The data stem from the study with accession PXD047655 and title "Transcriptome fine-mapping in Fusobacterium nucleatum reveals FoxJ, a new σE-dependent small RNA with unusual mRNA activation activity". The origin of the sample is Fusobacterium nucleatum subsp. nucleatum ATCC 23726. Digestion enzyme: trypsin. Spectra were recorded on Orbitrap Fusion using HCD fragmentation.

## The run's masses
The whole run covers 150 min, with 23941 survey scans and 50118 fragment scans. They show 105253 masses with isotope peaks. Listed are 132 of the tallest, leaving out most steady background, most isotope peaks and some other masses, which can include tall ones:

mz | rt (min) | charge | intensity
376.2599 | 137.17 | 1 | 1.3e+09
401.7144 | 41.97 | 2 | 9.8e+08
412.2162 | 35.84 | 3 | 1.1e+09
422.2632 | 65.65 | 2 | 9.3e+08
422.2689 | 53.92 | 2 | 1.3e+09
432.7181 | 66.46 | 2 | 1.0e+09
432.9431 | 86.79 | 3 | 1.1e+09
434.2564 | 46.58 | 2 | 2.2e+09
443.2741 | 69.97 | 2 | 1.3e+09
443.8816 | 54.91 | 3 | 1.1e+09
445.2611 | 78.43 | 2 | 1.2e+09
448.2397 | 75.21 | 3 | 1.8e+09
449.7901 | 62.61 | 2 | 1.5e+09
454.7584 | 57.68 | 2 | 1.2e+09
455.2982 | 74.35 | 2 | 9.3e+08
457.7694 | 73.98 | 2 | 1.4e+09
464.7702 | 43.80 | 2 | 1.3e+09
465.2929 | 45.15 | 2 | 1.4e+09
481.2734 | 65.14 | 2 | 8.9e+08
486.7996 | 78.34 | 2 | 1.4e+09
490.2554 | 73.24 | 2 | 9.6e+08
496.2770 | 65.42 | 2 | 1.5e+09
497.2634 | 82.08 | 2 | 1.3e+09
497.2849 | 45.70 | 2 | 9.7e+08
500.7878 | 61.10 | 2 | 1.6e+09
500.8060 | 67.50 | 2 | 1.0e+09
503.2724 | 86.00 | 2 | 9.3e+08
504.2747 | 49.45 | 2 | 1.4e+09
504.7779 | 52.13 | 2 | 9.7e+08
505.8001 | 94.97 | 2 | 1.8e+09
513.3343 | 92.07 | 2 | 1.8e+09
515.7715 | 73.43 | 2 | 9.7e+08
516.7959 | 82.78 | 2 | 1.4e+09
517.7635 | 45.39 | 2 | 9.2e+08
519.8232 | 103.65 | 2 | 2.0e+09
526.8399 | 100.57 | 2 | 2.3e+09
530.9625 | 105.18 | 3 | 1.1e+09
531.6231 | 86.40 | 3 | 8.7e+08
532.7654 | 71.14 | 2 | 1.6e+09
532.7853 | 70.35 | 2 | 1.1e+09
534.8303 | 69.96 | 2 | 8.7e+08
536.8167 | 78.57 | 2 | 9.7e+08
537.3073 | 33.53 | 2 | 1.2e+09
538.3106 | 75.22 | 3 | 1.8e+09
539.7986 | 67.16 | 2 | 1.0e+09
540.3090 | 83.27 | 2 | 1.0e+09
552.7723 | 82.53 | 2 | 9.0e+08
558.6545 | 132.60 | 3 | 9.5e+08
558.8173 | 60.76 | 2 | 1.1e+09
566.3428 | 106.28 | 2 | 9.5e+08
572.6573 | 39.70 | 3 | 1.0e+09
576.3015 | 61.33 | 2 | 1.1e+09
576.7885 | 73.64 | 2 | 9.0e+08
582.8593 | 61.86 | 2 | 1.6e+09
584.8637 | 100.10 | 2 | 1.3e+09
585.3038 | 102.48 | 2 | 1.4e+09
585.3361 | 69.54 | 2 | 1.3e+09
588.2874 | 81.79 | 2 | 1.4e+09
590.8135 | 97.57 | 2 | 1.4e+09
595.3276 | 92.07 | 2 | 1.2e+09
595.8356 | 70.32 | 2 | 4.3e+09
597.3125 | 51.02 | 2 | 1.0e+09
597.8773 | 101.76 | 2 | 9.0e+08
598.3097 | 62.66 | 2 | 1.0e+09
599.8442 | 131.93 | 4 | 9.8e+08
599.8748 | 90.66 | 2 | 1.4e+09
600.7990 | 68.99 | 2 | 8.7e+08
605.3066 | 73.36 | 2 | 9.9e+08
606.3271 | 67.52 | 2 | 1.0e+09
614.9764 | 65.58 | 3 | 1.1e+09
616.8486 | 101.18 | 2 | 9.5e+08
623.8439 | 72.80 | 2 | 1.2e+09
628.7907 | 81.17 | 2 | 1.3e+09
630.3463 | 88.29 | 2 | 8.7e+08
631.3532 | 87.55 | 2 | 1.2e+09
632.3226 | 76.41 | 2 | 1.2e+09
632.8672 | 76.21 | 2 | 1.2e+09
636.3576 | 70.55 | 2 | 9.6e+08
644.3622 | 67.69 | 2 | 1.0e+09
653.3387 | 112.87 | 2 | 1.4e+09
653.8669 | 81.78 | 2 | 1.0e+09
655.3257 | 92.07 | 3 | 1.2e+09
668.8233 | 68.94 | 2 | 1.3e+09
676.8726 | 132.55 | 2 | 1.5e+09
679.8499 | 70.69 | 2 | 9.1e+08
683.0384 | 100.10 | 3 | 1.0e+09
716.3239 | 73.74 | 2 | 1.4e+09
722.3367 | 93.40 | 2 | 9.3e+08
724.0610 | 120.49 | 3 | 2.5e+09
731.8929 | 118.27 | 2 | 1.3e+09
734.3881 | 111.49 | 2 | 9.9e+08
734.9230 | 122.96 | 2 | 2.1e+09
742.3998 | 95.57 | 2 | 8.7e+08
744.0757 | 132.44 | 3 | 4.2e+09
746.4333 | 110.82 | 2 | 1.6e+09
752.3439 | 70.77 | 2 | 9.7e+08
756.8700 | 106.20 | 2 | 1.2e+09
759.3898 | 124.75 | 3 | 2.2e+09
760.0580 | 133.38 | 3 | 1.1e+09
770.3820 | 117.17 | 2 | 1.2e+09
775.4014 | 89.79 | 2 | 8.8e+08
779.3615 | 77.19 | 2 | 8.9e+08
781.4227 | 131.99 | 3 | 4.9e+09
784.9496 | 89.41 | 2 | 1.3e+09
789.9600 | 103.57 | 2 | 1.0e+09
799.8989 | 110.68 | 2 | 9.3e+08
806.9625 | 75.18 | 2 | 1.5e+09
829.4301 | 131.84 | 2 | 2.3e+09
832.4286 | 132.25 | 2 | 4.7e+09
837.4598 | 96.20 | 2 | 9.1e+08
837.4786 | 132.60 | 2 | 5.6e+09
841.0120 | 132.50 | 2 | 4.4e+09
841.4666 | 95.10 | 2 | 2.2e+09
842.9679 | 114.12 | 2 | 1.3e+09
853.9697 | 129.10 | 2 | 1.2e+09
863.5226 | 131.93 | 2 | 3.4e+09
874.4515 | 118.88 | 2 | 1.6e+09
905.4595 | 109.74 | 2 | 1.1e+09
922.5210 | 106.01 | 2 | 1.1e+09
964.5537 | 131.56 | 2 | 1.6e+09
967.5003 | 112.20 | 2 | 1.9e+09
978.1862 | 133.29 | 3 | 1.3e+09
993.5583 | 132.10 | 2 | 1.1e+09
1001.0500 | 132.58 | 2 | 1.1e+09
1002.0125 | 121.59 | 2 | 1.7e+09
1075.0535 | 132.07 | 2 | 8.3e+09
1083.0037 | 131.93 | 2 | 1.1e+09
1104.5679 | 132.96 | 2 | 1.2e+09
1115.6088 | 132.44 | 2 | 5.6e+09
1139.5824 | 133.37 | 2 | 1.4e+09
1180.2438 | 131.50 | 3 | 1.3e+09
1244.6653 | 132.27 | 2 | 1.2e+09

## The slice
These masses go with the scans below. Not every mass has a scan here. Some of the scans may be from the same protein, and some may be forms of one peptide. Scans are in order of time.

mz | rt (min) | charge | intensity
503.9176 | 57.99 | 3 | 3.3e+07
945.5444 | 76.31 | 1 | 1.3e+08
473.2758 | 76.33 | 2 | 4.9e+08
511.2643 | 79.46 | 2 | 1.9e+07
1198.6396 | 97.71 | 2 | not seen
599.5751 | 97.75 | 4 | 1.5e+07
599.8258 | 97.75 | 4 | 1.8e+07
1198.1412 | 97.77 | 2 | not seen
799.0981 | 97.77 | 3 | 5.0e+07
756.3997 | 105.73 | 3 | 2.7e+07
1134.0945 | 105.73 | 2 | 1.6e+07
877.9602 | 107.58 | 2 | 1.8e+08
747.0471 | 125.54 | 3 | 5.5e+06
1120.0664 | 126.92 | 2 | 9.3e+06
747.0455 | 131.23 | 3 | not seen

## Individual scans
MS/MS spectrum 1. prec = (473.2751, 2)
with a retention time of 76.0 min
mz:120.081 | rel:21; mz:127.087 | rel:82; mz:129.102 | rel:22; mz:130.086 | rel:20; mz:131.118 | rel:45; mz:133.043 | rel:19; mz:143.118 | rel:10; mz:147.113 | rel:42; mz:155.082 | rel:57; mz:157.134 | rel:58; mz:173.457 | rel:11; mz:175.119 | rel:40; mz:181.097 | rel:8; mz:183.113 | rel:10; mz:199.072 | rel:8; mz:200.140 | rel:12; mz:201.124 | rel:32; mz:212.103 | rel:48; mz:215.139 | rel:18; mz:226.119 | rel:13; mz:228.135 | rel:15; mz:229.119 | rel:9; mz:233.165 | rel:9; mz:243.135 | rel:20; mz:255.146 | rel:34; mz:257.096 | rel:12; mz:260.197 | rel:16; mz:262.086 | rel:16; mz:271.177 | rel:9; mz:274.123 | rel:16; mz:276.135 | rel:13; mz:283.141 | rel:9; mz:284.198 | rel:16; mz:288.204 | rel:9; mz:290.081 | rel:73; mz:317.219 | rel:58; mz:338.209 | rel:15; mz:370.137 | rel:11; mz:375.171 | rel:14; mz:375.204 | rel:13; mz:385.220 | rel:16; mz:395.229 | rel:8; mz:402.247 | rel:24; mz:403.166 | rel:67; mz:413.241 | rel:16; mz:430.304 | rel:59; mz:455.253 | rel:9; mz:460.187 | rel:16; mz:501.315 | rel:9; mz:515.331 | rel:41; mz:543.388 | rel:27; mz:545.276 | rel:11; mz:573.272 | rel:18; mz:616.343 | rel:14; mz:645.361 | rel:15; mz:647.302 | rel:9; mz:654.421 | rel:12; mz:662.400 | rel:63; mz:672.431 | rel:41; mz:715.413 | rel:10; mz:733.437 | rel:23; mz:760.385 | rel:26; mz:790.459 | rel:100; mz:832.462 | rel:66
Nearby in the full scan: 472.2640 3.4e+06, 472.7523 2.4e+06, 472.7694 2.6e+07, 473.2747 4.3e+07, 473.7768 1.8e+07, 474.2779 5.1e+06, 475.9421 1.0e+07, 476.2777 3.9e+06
What each peak is:
* 129.10 = y1-H2O
* 130.09 = y1-NH3
* 133.04 = immonium C(cam)
* 147.11 = y1
* 260.20 = y2
* 274.12 = b2
* 284.20 = internal-ILG
* 317.22 = y3
* 375.17 = a3
* 403.17 = b3
* 413.24 = internal-EILG
* 430.30 = y4
* 543.39 = y5
* 654.42 = y6-H2O
* 672.43 = y6
* 832.46 = y7
Peptide: IC[+57.0215]EILGIK - confident, 99%
Probably mixed in: GPGAFINIR (2+, m/z 472.77): b2 155.08, y1 175.12, b3 212.10, b4 283.14, y2 288.20, y3 402.25, y4 515.33, y5 662.40, y6 733.44, y7 790.46

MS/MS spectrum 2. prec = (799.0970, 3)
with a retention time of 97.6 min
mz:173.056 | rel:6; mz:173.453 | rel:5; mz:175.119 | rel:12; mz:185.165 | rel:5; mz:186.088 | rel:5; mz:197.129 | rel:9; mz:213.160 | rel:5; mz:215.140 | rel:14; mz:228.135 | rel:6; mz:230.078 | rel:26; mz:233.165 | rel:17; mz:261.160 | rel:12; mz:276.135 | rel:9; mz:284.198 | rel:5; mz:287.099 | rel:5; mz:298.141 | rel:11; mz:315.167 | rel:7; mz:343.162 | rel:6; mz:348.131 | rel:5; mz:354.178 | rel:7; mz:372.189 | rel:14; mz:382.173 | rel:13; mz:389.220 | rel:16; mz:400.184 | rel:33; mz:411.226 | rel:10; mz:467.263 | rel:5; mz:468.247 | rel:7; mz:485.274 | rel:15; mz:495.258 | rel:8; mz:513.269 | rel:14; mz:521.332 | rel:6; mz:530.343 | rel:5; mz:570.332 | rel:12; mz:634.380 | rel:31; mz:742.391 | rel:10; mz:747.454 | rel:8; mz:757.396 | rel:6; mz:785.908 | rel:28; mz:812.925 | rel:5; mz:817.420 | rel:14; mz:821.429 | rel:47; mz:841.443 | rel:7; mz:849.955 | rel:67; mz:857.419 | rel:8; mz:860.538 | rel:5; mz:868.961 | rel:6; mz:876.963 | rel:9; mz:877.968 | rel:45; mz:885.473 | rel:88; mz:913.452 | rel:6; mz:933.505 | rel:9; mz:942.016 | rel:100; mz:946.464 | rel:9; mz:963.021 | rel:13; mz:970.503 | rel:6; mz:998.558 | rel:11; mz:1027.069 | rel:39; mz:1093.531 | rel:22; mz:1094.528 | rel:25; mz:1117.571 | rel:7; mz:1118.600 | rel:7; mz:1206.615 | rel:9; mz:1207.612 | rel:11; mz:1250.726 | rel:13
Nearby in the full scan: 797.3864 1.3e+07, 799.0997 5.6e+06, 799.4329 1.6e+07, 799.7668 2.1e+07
What each peak is:
* 173.06 = b2
* 186.09 = internal-AGG
* 228.14 = internal-NI
* 230.08 = b3
* 284.20 = internal-LGI
* 315.17 = a4
* 343.16 = b4
* 372.19 = a5
* 382.17 = b5-H2O
* 400.18 = b5
* 485.27 = a6
* 495.26 = b6-H2O
* 513.27 = b6
* 521.33 = y8 2+
* 530.34 = y4
* 634.38 = y10 2+
* 812.93 = y14-NH3 2+
* 841.44 = y15-NH3 2+
* 849.96 = y15 2+
* 868.96 = b18 2+
* 876.96 = y16-NH3 2+
* 885.47 = y16 2+
* 933.51 = y17-NH3 2+
* 942.02 = y17 2+
* 998.56 = y18 2+
* 1027.07 = y19 2+
* 1250.73 = y10-NH3
Peptide: DGGLGIIAGGGMEPELLRENIRK - confident, 99%

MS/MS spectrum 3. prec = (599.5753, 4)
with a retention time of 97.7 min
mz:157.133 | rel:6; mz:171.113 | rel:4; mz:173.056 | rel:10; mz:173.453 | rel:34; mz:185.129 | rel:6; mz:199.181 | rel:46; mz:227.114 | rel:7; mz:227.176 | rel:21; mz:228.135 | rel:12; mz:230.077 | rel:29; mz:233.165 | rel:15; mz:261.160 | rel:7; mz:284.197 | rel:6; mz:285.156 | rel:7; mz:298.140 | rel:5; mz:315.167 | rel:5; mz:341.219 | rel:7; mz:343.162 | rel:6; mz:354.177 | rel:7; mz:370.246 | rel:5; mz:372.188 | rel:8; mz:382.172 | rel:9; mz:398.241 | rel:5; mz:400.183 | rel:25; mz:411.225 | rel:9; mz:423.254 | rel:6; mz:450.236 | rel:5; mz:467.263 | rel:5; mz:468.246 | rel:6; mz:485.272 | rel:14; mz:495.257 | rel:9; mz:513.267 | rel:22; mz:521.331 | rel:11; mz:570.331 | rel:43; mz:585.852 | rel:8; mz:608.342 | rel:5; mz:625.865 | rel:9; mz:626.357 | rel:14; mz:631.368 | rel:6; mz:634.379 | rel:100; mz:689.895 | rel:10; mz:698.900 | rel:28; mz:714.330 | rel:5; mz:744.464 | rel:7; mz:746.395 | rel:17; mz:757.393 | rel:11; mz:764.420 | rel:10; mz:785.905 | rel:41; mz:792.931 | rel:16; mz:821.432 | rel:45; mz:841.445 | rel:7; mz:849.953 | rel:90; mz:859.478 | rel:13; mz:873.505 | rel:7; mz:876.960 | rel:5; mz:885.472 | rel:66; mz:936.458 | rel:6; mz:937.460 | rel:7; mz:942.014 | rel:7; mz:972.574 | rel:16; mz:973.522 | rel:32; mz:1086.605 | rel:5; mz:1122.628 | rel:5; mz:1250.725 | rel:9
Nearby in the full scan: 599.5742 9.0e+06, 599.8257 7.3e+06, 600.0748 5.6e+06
The same neutral mass as scan 2, at another charge and at about the same time. The peaks in common include scan 2's b4, b5, b6, y8 2+, y10 2+, y15 2+, y16 2+ and y17 2+.
What each peak is:
* 157.13 = internal-IA-CO
* 171.11 = internal-GL
* 173.06 = b2
* 185.13 = internal-IA
* 228.14 = internal-NI
* 230.08 = b3
* 284.20 = internal-LGI
* 285.16 = internal-GGLG
* 315.17 = a4
* 343.16 = b4
* 372.19 = a5
* 382.17 = b5-H2O
* 400.18 = b5
* 423.25 = y10 3+
* 485.27 = a6
* 495.26 = b6-H2O
* 513.27 = b6
* 521.33 = y8 2+
* 585.85 = y9 2+
* 608.34 = b7-H2O
* 625.87 = y10-NH3 2+
* 626.36 = b7
* 634.38 = y10 2+
* 689.90 = y11-H2O 2+
* 698.90 = y11 2+
* 764.42 = y12 2+
* 792.93 = y13 2+
* 841.45 = y15-NH3 2+
* 849.95 = y15 2+
* 876.96 = y16-NH3 2+
* 885.47 = y16 2+
* 942.01 = y17 2+
* 1250.73 = y10-NH3
Peptide: DGGLGIIAGGGMEPELLRENIRK - confident, 99%
Probably mixed in: LLNLDEELLK (2+, m/z 600.35): b2 227.18, b3 341.22, y5 631.37, y6 746.40, y7 859.48, y8 973.52, y9 1086.61

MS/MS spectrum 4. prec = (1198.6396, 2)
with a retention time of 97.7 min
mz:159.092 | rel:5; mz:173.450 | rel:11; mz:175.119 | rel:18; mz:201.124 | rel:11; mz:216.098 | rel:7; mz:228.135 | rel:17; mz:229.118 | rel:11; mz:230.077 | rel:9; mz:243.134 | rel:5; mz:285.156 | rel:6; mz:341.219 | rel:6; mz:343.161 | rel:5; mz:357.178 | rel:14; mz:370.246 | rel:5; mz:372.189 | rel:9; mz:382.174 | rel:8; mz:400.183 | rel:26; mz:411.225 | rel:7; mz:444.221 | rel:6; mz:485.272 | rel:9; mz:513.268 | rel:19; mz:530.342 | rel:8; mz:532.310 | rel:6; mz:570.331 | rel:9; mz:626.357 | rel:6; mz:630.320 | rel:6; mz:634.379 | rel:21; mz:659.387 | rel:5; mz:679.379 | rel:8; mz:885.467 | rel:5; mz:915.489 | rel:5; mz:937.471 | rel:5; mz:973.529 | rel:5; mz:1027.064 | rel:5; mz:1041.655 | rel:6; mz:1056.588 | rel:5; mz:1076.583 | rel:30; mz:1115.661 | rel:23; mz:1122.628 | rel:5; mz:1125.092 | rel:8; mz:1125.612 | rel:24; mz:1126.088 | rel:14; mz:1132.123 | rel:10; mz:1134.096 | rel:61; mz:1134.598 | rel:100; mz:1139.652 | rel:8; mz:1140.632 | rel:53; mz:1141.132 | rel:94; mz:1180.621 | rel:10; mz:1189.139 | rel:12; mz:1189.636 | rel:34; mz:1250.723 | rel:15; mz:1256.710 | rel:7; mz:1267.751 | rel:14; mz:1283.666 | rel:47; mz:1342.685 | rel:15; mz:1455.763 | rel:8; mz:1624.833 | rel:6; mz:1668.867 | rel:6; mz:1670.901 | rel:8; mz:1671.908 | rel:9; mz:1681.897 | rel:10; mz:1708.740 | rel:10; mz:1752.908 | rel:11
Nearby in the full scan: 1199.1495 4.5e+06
What each peak is:
* 228.14 = internal-GGL
* 230.08 = b3
* 285.16 = internal-GGLG
* 341.22 = internal-GLGI
* 343.16 = b4
* 357.18 = internal-ENI
* 372.19 = a5
* 382.17 = b5-H2O
* 400.18 = b5
* 485.27 = a6
* 513.27 = b6
* 530.34 = y4
* 626.36 = b7
* 659.39 = y5
* 679.38 = b8-H2O
* 885.47 = y16 2+
* 1027.06 = y19 2+
* 1041.66 = y8
* 1125.09 = b22 2+
* 1132.12 = y22-NH3 2+
* 1140.63 = y22 2+
* 1141.13 = y22 2+ M+1
* 1189.14 = precursor-H2O 2+
* 1189.64 = precursor-NH3 2+
* 1250.72 = y10-NH3
* 1267.75 = y10
* 1752.91 = y16-NH3
Peptide: DGGLGIIAGGGMEPELLRENIRK with an M+1 precursor - confident, 99%

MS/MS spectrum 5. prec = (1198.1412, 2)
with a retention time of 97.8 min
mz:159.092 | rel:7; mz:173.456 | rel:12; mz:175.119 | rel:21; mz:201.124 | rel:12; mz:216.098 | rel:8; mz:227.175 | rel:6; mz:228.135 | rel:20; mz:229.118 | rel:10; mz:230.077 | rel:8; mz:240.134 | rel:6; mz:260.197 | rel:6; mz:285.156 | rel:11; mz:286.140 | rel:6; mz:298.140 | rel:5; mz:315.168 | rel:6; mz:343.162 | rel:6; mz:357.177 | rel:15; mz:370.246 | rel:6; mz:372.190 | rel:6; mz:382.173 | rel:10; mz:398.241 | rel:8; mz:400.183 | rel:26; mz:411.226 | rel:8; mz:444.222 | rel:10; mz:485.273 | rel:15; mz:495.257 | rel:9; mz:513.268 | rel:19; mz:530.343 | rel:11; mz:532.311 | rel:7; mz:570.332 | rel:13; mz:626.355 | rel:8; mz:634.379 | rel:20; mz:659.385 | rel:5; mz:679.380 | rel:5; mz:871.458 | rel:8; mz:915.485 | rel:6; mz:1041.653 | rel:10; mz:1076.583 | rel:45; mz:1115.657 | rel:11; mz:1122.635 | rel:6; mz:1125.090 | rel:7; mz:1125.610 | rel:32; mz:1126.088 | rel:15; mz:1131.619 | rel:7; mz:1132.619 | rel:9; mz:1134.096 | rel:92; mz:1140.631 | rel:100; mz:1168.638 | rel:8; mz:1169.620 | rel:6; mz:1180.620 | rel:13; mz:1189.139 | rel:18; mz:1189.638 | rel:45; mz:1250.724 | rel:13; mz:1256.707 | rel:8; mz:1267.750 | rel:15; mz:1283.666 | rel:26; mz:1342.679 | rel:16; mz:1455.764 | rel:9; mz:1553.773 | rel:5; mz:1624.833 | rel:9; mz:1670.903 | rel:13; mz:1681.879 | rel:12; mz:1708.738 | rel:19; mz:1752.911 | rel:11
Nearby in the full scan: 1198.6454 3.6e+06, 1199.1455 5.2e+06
The same neutral mass as scan 2, in a different charge state and at about the same time. The peaks in common include that scan's b3, b4, b5, b6 and y4.
What each peak is:
* 228.14 = internal-GGL
* 230.08 = b3
* 285.16 = internal-GGLG
* 315.17 = a4
* 343.16 = b4
* 357.18 = internal-ENI
* 372.19 = a5
* 382.17 = b5-H2O
* 400.18 = b5
* 485.27 = a6
* 495.26 = b6-H2O
* 513.27 = b6
* 530.34 = y4
* 626.36 = b7
* 659.39 = y5
* 679.38 = b8-H2O
* 1041.65 = y8
* 1125.09 = b22 2+
* 1131.62 = y22-H2O 2+
* 1140.63 = y22 2+
* 1189.14 = precursor-H2O 2+
* 1189.64 = precursor-NH3 2+
* 1250.72 = y10-NH3
* 1267.75 = y10
* 1681.88 = y15-NH3
* 1752.91 = y16-NH3
Peptide: DGGLGIIAGGGMEPELLRENIRK - confident, 99%

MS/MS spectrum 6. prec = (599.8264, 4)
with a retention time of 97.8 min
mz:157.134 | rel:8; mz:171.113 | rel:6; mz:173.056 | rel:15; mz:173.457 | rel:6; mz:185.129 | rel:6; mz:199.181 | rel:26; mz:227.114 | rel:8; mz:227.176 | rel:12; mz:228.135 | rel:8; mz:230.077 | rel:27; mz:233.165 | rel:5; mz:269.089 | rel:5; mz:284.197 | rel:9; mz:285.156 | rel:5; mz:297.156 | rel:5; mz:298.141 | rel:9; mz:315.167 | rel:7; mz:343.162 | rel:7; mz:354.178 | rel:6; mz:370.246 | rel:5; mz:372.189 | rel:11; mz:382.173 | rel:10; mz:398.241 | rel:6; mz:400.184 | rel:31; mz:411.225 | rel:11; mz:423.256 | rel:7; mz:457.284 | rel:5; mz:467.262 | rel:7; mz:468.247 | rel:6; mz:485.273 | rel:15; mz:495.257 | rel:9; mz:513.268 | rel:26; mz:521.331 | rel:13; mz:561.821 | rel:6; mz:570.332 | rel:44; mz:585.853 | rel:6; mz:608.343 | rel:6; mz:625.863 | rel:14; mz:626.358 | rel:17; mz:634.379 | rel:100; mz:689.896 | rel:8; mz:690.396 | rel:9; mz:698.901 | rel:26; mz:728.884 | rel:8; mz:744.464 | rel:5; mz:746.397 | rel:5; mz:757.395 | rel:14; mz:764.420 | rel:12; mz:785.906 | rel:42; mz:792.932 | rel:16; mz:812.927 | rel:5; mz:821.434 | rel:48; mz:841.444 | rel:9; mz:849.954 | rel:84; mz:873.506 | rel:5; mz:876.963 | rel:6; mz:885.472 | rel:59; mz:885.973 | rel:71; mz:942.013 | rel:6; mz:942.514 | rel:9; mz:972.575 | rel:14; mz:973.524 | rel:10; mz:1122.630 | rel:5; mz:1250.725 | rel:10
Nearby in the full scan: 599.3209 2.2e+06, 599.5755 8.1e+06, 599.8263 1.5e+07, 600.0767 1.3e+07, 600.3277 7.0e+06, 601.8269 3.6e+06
What each peak is:
* 157.13 = internal-IA-CO
* 171.11 = internal-GL
* 173.06 = b2
* 185.13 = internal-IA
* 199.18 = internal-II-CO
* 227.18 = internal-II
* 228.14 = internal-NI
* 230.08 = b3
* 284.20 = internal-LGI
* 285.16 = internal-GGLG
* 315.17 = a4
* 343.16 = b4
* 372.19 = a5
* 382.17 = b5-H2O
* 400.18 = b5
* 423.26 = y10 3+
* 485.27 = a6
* 495.26 = b6-H2O
* 513.27 = b6
* 521.33 = y8 2+
* 585.85 = y9 2+
* 608.34 = b7-H2O
* 625.86 = y10-NH3 2+
* 626.36 = b7
* 634.38 = y10 2+
* 689.90 = y11-H2O 2+
* 690.40 = y11-H2O 2+ M+1
* 698.90 = y11 2+
* 764.42 = y12 2+
* 792.93 = y13 2+
* 812.93 = y14-NH3 2+
* 841.44 = y15-NH3 2+
* 849.95 = y15 2+
* 876.96 = y16-NH3 2+
* 885.47 = y16 2+
* 885.97 = y16 2+ M+1
* 942.01 = y17 2+
* 942.51 = y17 2+ M+1
* 1250.73 = y10-NH3
Peptide: DGGLGIIAGGGMEPELLRENIRK with an M+1 precursor - confident, 99%

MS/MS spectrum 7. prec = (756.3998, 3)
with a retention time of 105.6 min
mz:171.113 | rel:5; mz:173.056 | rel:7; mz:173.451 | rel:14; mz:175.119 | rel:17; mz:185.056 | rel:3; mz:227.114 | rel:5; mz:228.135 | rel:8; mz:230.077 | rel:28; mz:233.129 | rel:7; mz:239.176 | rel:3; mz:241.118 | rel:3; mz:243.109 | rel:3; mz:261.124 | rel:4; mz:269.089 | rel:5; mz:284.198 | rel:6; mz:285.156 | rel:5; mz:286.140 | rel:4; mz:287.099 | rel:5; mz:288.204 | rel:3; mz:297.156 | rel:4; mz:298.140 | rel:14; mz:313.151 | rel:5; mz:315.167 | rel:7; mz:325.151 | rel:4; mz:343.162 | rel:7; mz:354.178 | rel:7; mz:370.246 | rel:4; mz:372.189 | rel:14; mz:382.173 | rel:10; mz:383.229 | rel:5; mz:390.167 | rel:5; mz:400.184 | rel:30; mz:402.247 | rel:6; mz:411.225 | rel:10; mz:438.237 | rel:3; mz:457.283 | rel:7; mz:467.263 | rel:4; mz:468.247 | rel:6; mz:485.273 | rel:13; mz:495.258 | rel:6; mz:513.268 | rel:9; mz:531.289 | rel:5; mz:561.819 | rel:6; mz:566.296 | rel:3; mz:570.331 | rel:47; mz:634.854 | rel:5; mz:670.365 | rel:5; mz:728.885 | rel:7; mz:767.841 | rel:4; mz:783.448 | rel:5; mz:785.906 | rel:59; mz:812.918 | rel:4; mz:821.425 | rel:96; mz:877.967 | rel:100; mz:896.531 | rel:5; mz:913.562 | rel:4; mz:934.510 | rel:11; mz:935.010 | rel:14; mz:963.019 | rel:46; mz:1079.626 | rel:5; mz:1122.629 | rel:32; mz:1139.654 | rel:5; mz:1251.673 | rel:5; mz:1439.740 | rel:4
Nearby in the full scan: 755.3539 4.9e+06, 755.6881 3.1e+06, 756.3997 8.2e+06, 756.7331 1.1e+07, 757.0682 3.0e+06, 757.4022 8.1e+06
Compared with scan 5, the neutral mass is about 128.09 Da lighter. The peaks in common include scan 5's b3, b4, b5 and b6. Shifted by that mass: that scan's y4 to 402.25 (y3 here), y5 to 531.29 (y4 here), y8 to 913.56 (y7 here), y10 to 1139.65 (y9 here).
What each peak is:
* 171.11 = internal-GL
* 173.06 = b2
* 175.12 = y1
* 228.14 = internal-NI
* 230.08 = b3
* 243.11 = internal-AGGG
* 284.20 = internal-LGI
* 285.16 = internal-GGLG
* 288.20 = y2
* 315.17 = a4
* 325.15 = b4-H2O
* 343.16 = b4
* 372.19 = a5
* 382.17 = b5-H2O
* 400.18 = b5
* 402.25 = y3
* 457.28 = y7 2+
* 485.27 = a6
* 495.26 = b6-H2O
* 513.27 = b6
* 531.29 = y4
* 561.82 = y9-NH3 2+
* 570.33 = y9 2+
* 634.85 = y10 2+
* 670.37 = y5-NH3
* 728.89 = y12 2+
* 783.45 = y6-NH3
* 785.91 = y14 2+
* 812.92 = y15-NH3 2+
* 821.43 = y15 2+
* 877.97 = y16 2+
* 896.53 = y7-NH3
* 913.56 = y7
* 934.51 = y17 2+
* 935.01 = y17 2+ M+1
* 963.02 = y18 2+
* 1122.63 = y9-NH3
* 1139.65 = y9
* 1251.67 = y10-NH3
* 1439.74 = y12-NH3
Peptide: DGGLGIIAGGGMEPELLRENIR - confident, 99%

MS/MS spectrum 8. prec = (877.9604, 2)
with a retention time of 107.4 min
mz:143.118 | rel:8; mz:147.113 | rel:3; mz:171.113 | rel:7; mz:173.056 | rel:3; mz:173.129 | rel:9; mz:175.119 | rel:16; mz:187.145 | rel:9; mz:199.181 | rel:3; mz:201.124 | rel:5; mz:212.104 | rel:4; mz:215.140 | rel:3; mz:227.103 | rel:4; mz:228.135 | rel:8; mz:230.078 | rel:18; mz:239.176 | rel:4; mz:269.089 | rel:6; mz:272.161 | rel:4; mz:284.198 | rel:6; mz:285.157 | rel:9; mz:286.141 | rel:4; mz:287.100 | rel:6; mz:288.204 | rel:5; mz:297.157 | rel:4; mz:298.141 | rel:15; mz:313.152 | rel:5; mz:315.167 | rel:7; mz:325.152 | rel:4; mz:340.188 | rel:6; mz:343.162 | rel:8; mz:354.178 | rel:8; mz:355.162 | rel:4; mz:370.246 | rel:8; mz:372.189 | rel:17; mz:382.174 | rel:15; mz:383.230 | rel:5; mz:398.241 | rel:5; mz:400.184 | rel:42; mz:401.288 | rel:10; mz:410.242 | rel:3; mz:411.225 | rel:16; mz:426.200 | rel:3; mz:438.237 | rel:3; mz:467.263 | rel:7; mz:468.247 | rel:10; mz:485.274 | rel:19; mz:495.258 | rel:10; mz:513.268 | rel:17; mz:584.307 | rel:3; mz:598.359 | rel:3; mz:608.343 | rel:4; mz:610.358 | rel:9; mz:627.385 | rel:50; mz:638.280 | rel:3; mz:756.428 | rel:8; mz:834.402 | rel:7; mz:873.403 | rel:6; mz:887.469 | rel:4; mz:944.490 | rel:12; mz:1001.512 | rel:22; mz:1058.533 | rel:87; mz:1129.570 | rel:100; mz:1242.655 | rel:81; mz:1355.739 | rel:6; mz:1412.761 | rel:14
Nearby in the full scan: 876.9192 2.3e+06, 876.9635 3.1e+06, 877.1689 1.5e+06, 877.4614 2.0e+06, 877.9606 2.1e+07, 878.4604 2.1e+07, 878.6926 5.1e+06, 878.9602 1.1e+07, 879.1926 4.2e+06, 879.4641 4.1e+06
Compared with scan 7, the neutral mass is about 512.27 Da lighter. The peaks in common include that scan's b2, b3, b4, b5, b6, y1 and y2. Shifted by that mass: scan 7's y7 to 401.29 (y3 here), y9 to 627.39 (y5 here).
What each peak is:
* 143.12 = internal-GL-CO
* 171.11 = internal-GL
* 173.06 = b2
* 175.12 = y1
* 227.10 = internal-EP
* 228.14 = internal-GGL
* 230.08 = b3
* 284.20 = internal-LGI
* 285.16 = internal-GGLG
* 288.20 = y2
* 315.17 = a4
* 325.15 = b4-H2O
* 340.19 = internal-PEL
* 343.16 = b4
* 372.19 = a5
* 382.17 = b5-H2O
* 400.18 = b5
* 401.29 = y3
* 485.27 = a6
* 495.26 = b6-H2O
* 513.27 = b6
* 608.34 = b7-H2O
* 610.36 = y5-NH3
* 627.39 = y5
* 756.43 = y6
* 887.47 = y7
* 944.49 = y8
* 1001.51 = y9
* 1058.53 = y10
* 1129.57 = y11
* 1242.66 = y12
* 1355.74 = y13
* 1412.76 = y14
Peptide: DGGLGIIAGGGMEPELLR - confident, 99%

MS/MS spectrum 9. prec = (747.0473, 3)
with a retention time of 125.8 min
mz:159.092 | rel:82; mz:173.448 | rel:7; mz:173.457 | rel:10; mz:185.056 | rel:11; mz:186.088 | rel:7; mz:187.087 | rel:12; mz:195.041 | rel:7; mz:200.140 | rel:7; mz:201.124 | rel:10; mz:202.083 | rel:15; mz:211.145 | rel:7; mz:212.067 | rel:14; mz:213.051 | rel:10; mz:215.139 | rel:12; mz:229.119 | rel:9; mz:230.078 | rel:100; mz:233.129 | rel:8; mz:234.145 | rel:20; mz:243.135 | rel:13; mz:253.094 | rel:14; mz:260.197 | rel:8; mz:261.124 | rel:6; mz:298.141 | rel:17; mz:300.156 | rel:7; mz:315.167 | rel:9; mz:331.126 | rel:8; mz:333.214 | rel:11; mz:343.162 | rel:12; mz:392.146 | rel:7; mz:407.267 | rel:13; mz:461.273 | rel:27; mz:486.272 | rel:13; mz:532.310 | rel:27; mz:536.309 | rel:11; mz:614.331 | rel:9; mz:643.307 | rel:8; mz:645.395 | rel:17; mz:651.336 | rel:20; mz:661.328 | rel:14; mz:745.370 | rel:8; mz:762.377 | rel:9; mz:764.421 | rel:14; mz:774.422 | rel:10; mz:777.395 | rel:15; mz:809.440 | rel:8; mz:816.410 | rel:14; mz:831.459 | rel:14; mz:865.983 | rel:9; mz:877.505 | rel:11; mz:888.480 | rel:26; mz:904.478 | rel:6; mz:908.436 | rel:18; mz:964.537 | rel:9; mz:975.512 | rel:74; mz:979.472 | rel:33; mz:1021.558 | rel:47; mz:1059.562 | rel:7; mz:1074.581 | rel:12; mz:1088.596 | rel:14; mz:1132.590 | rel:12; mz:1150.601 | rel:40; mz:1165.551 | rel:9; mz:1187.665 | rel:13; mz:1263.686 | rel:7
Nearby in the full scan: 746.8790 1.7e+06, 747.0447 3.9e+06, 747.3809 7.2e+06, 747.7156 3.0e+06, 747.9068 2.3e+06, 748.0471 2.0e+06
What each peak is:
* 159.09 = immonium W
* 202.08 = internal-SGG
* 233.13 = a2
* 234.15 = y2
* 261.12 = b2
* 300.16 = internal-GEL
* 315.17 = internal-GAVS
* 331.13 = internal-SGGE
* 333.21 = y3
* 461.27 = y5
* 486.27 = internal-PIFQ
* 532.31 = y6
* 614.33 = internal-PIFQGA
* 645.40 = y7
* 777.40 = b7
* 831.46 = y9
* 888.48 = y10
* 908.44 = b8
* 975.51 = y11
* 979.47 = b9
* 1074.58 = y12
* 1165.55 = b10
Peptide: YPIFQGAMAWVSGGELAGAVSK - confident, 99%
Probably mixed in: DNIEGSLIDEFLK (2+, m/z 746.88): b2 230.08, y2 260.20, b3 343.16, y3 407.27, y4 536.31, y5 651.34, y6 764.42, y7 877.51, y8 964.54, y9 1021.56, y10 1150.60, y11 1263.69

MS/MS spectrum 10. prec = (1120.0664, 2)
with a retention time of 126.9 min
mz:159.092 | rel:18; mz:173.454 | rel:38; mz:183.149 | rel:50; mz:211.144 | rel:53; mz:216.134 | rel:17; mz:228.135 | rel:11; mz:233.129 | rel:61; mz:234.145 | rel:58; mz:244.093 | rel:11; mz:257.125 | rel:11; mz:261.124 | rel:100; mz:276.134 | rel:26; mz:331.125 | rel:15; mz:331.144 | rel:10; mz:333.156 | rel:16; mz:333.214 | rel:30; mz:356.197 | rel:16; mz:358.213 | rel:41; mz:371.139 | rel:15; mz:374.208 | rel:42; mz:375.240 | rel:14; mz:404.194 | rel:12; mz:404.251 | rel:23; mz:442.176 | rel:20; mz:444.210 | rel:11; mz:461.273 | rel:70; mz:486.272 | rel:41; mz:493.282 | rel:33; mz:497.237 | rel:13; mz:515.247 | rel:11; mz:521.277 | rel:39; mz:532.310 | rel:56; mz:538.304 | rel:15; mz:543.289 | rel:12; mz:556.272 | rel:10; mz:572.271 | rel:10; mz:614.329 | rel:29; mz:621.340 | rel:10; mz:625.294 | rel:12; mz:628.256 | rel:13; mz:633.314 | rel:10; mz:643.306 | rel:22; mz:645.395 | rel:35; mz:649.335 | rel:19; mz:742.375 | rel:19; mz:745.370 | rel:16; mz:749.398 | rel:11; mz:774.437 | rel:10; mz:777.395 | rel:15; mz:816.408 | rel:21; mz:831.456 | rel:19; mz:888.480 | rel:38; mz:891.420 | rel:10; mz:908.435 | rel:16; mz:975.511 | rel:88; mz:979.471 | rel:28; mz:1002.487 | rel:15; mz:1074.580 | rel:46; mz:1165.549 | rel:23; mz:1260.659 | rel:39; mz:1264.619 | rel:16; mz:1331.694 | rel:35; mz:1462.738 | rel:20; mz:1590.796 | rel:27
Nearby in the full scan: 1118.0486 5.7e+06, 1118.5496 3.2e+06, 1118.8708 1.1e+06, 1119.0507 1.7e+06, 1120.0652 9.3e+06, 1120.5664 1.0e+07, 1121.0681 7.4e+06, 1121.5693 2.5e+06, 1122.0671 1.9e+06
The same neutral mass as scan 9, at another charge. The peaks in common include that scan's y3, y5, y6, y7, y9, y10, y11 and y12.
What each peak is:
* 159.09 = immonium W
* 183.15 = internal-PI-CO
* 211.14 = internal-PI
* 216.13 = y2-H2O
* 228.14 = internal-GAV
* 233.13 = a2
* 234.15 = y2
* 244.09 = internal-GGE
* 257.13 = internal-QGA
* 261.12 = b2
* 276.13 = internal-FQ
* 331.13 = internal-SGGE
* 331.14 = internal-GAMA
* 333.16 = internal-FQG
* 333.21 = y3
* 356.20 = b3-H2O
* 358.21 = internal-PIF
* 374.21 = b3
* 404.19 = internal-FQGA
* 404.25 = y4
* 461.27 = y5
* 486.27 = internal-PIFQ
* 493.28 = a4
* 521.28 = b4
* 532.31 = y6
* 543.29 = internal-PIFQG
* 614.33 = internal-PIFQGA
* 621.34 = a5
* 645.40 = y7
* 649.34 = b5
* 749.40 = a7
* 774.44 = y8
* 777.40 = b7
* 831.46 = y9
* 888.48 = y10
* 908.44 = b8
* 975.51 = y11
* 979.47 = b9
* 1074.58 = y12
* 1165.55 = b10
* 1260.66 = y13
* 1264.62 = b11
* 1331.69 = y14
* 1462.74 = y15
* 1590.80 = y17
Peptide: YPIFQGAMAWVSGGELAGAVSK - confident, 99%

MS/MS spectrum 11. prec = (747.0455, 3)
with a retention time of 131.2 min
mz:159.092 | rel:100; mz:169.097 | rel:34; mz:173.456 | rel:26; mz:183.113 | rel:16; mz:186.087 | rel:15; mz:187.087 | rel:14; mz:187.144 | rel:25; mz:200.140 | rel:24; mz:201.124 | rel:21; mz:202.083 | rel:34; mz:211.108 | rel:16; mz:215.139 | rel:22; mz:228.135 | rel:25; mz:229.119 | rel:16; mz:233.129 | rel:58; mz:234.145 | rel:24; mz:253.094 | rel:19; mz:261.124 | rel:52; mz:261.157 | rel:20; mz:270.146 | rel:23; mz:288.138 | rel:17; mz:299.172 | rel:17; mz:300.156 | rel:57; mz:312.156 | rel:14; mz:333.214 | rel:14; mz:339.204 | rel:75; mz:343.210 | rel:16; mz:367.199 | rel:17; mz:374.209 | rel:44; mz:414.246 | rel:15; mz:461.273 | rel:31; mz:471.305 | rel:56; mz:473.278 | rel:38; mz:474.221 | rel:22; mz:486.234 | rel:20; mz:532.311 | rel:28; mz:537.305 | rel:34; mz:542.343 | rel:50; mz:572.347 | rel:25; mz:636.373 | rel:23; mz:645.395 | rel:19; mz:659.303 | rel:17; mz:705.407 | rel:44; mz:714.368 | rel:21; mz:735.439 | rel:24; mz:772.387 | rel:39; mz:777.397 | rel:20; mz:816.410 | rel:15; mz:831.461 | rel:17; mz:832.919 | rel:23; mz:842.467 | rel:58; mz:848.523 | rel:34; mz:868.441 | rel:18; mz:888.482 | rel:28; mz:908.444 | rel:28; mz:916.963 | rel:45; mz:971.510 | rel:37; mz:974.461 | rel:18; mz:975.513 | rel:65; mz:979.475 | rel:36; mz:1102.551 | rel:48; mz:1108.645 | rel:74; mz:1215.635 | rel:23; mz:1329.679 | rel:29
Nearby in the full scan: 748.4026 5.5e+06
Same neutral mass as scan 10, at another charge, but 4 min later. Shared peaks include that scan's y2, y3, y5, y6, y7, y9, y10 and y11.
What each peak is:
* 159.09 = immonium W
* 202.08 = internal-SGG
* 228.14 = internal-GAV
* 233.13 = a2
* 234.15 = y2
* 261.12 = b2
* 299.17 = internal-AGAV
* 300.16 = internal-GEL
* 333.21 = y3
* 374.21 = b3
* 461.27 = y5
* 532.31 = y6
* 645.40 = y7
* 777.40 = b7
* 831.46 = y9
* 888.48 = y10
* 908.44 = b8
* 975.51 = y11
* 979.48 = b9
Peptide: YPIFQGAMAWVSGGELAGAVSK - confident, 99%

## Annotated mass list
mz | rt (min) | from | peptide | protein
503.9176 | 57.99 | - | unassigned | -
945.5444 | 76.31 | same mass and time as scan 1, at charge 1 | IC[+57.0215]EILGIK | fabI
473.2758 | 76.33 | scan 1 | IC[+57.0215]EILGIK | fabI
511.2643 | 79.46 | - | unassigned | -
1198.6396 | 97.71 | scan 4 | DGGLGIIAGGGMEPELLRENIRK with an M+1 precursor | fabI
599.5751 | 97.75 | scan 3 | DGGLGIIAGGGMEPELLRENIRK | fabI
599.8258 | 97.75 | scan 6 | DGGLGIIAGGGMEPELLRENIRK with an M+1 precursor | fabI
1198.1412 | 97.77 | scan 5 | DGGLGIIAGGGMEPELLRENIRK | fabI
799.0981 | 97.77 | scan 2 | DGGLGIIAGGGMEPELLRENIRK | fabI
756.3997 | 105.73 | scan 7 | DGGLGIIAGGGMEPELLRENIR | fabI
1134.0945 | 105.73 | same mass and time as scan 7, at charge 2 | DGGLGIIAGGGMEPELLRENIR | fabI
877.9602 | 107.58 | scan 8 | DGGLGIIAGGGMEPELLR | fabI
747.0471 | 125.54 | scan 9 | YPIFQGAMAWVSGGELAGAVSK | fabI
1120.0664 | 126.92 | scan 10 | YPIFQGAMAWVSGGELAGAVSK | fabI
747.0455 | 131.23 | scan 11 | YPIFQGAMAWVSGGELAGAVSK | fabI

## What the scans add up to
- Scans 1, 2, 3, 4, 5, 6, 7, 8, 9, 10 and 11: 5 peptides of Putative enoyl-[acyl-carrier-protein] reductase II (fabI, D5RC53). These scans cover residues 6-58 of its 318 residues.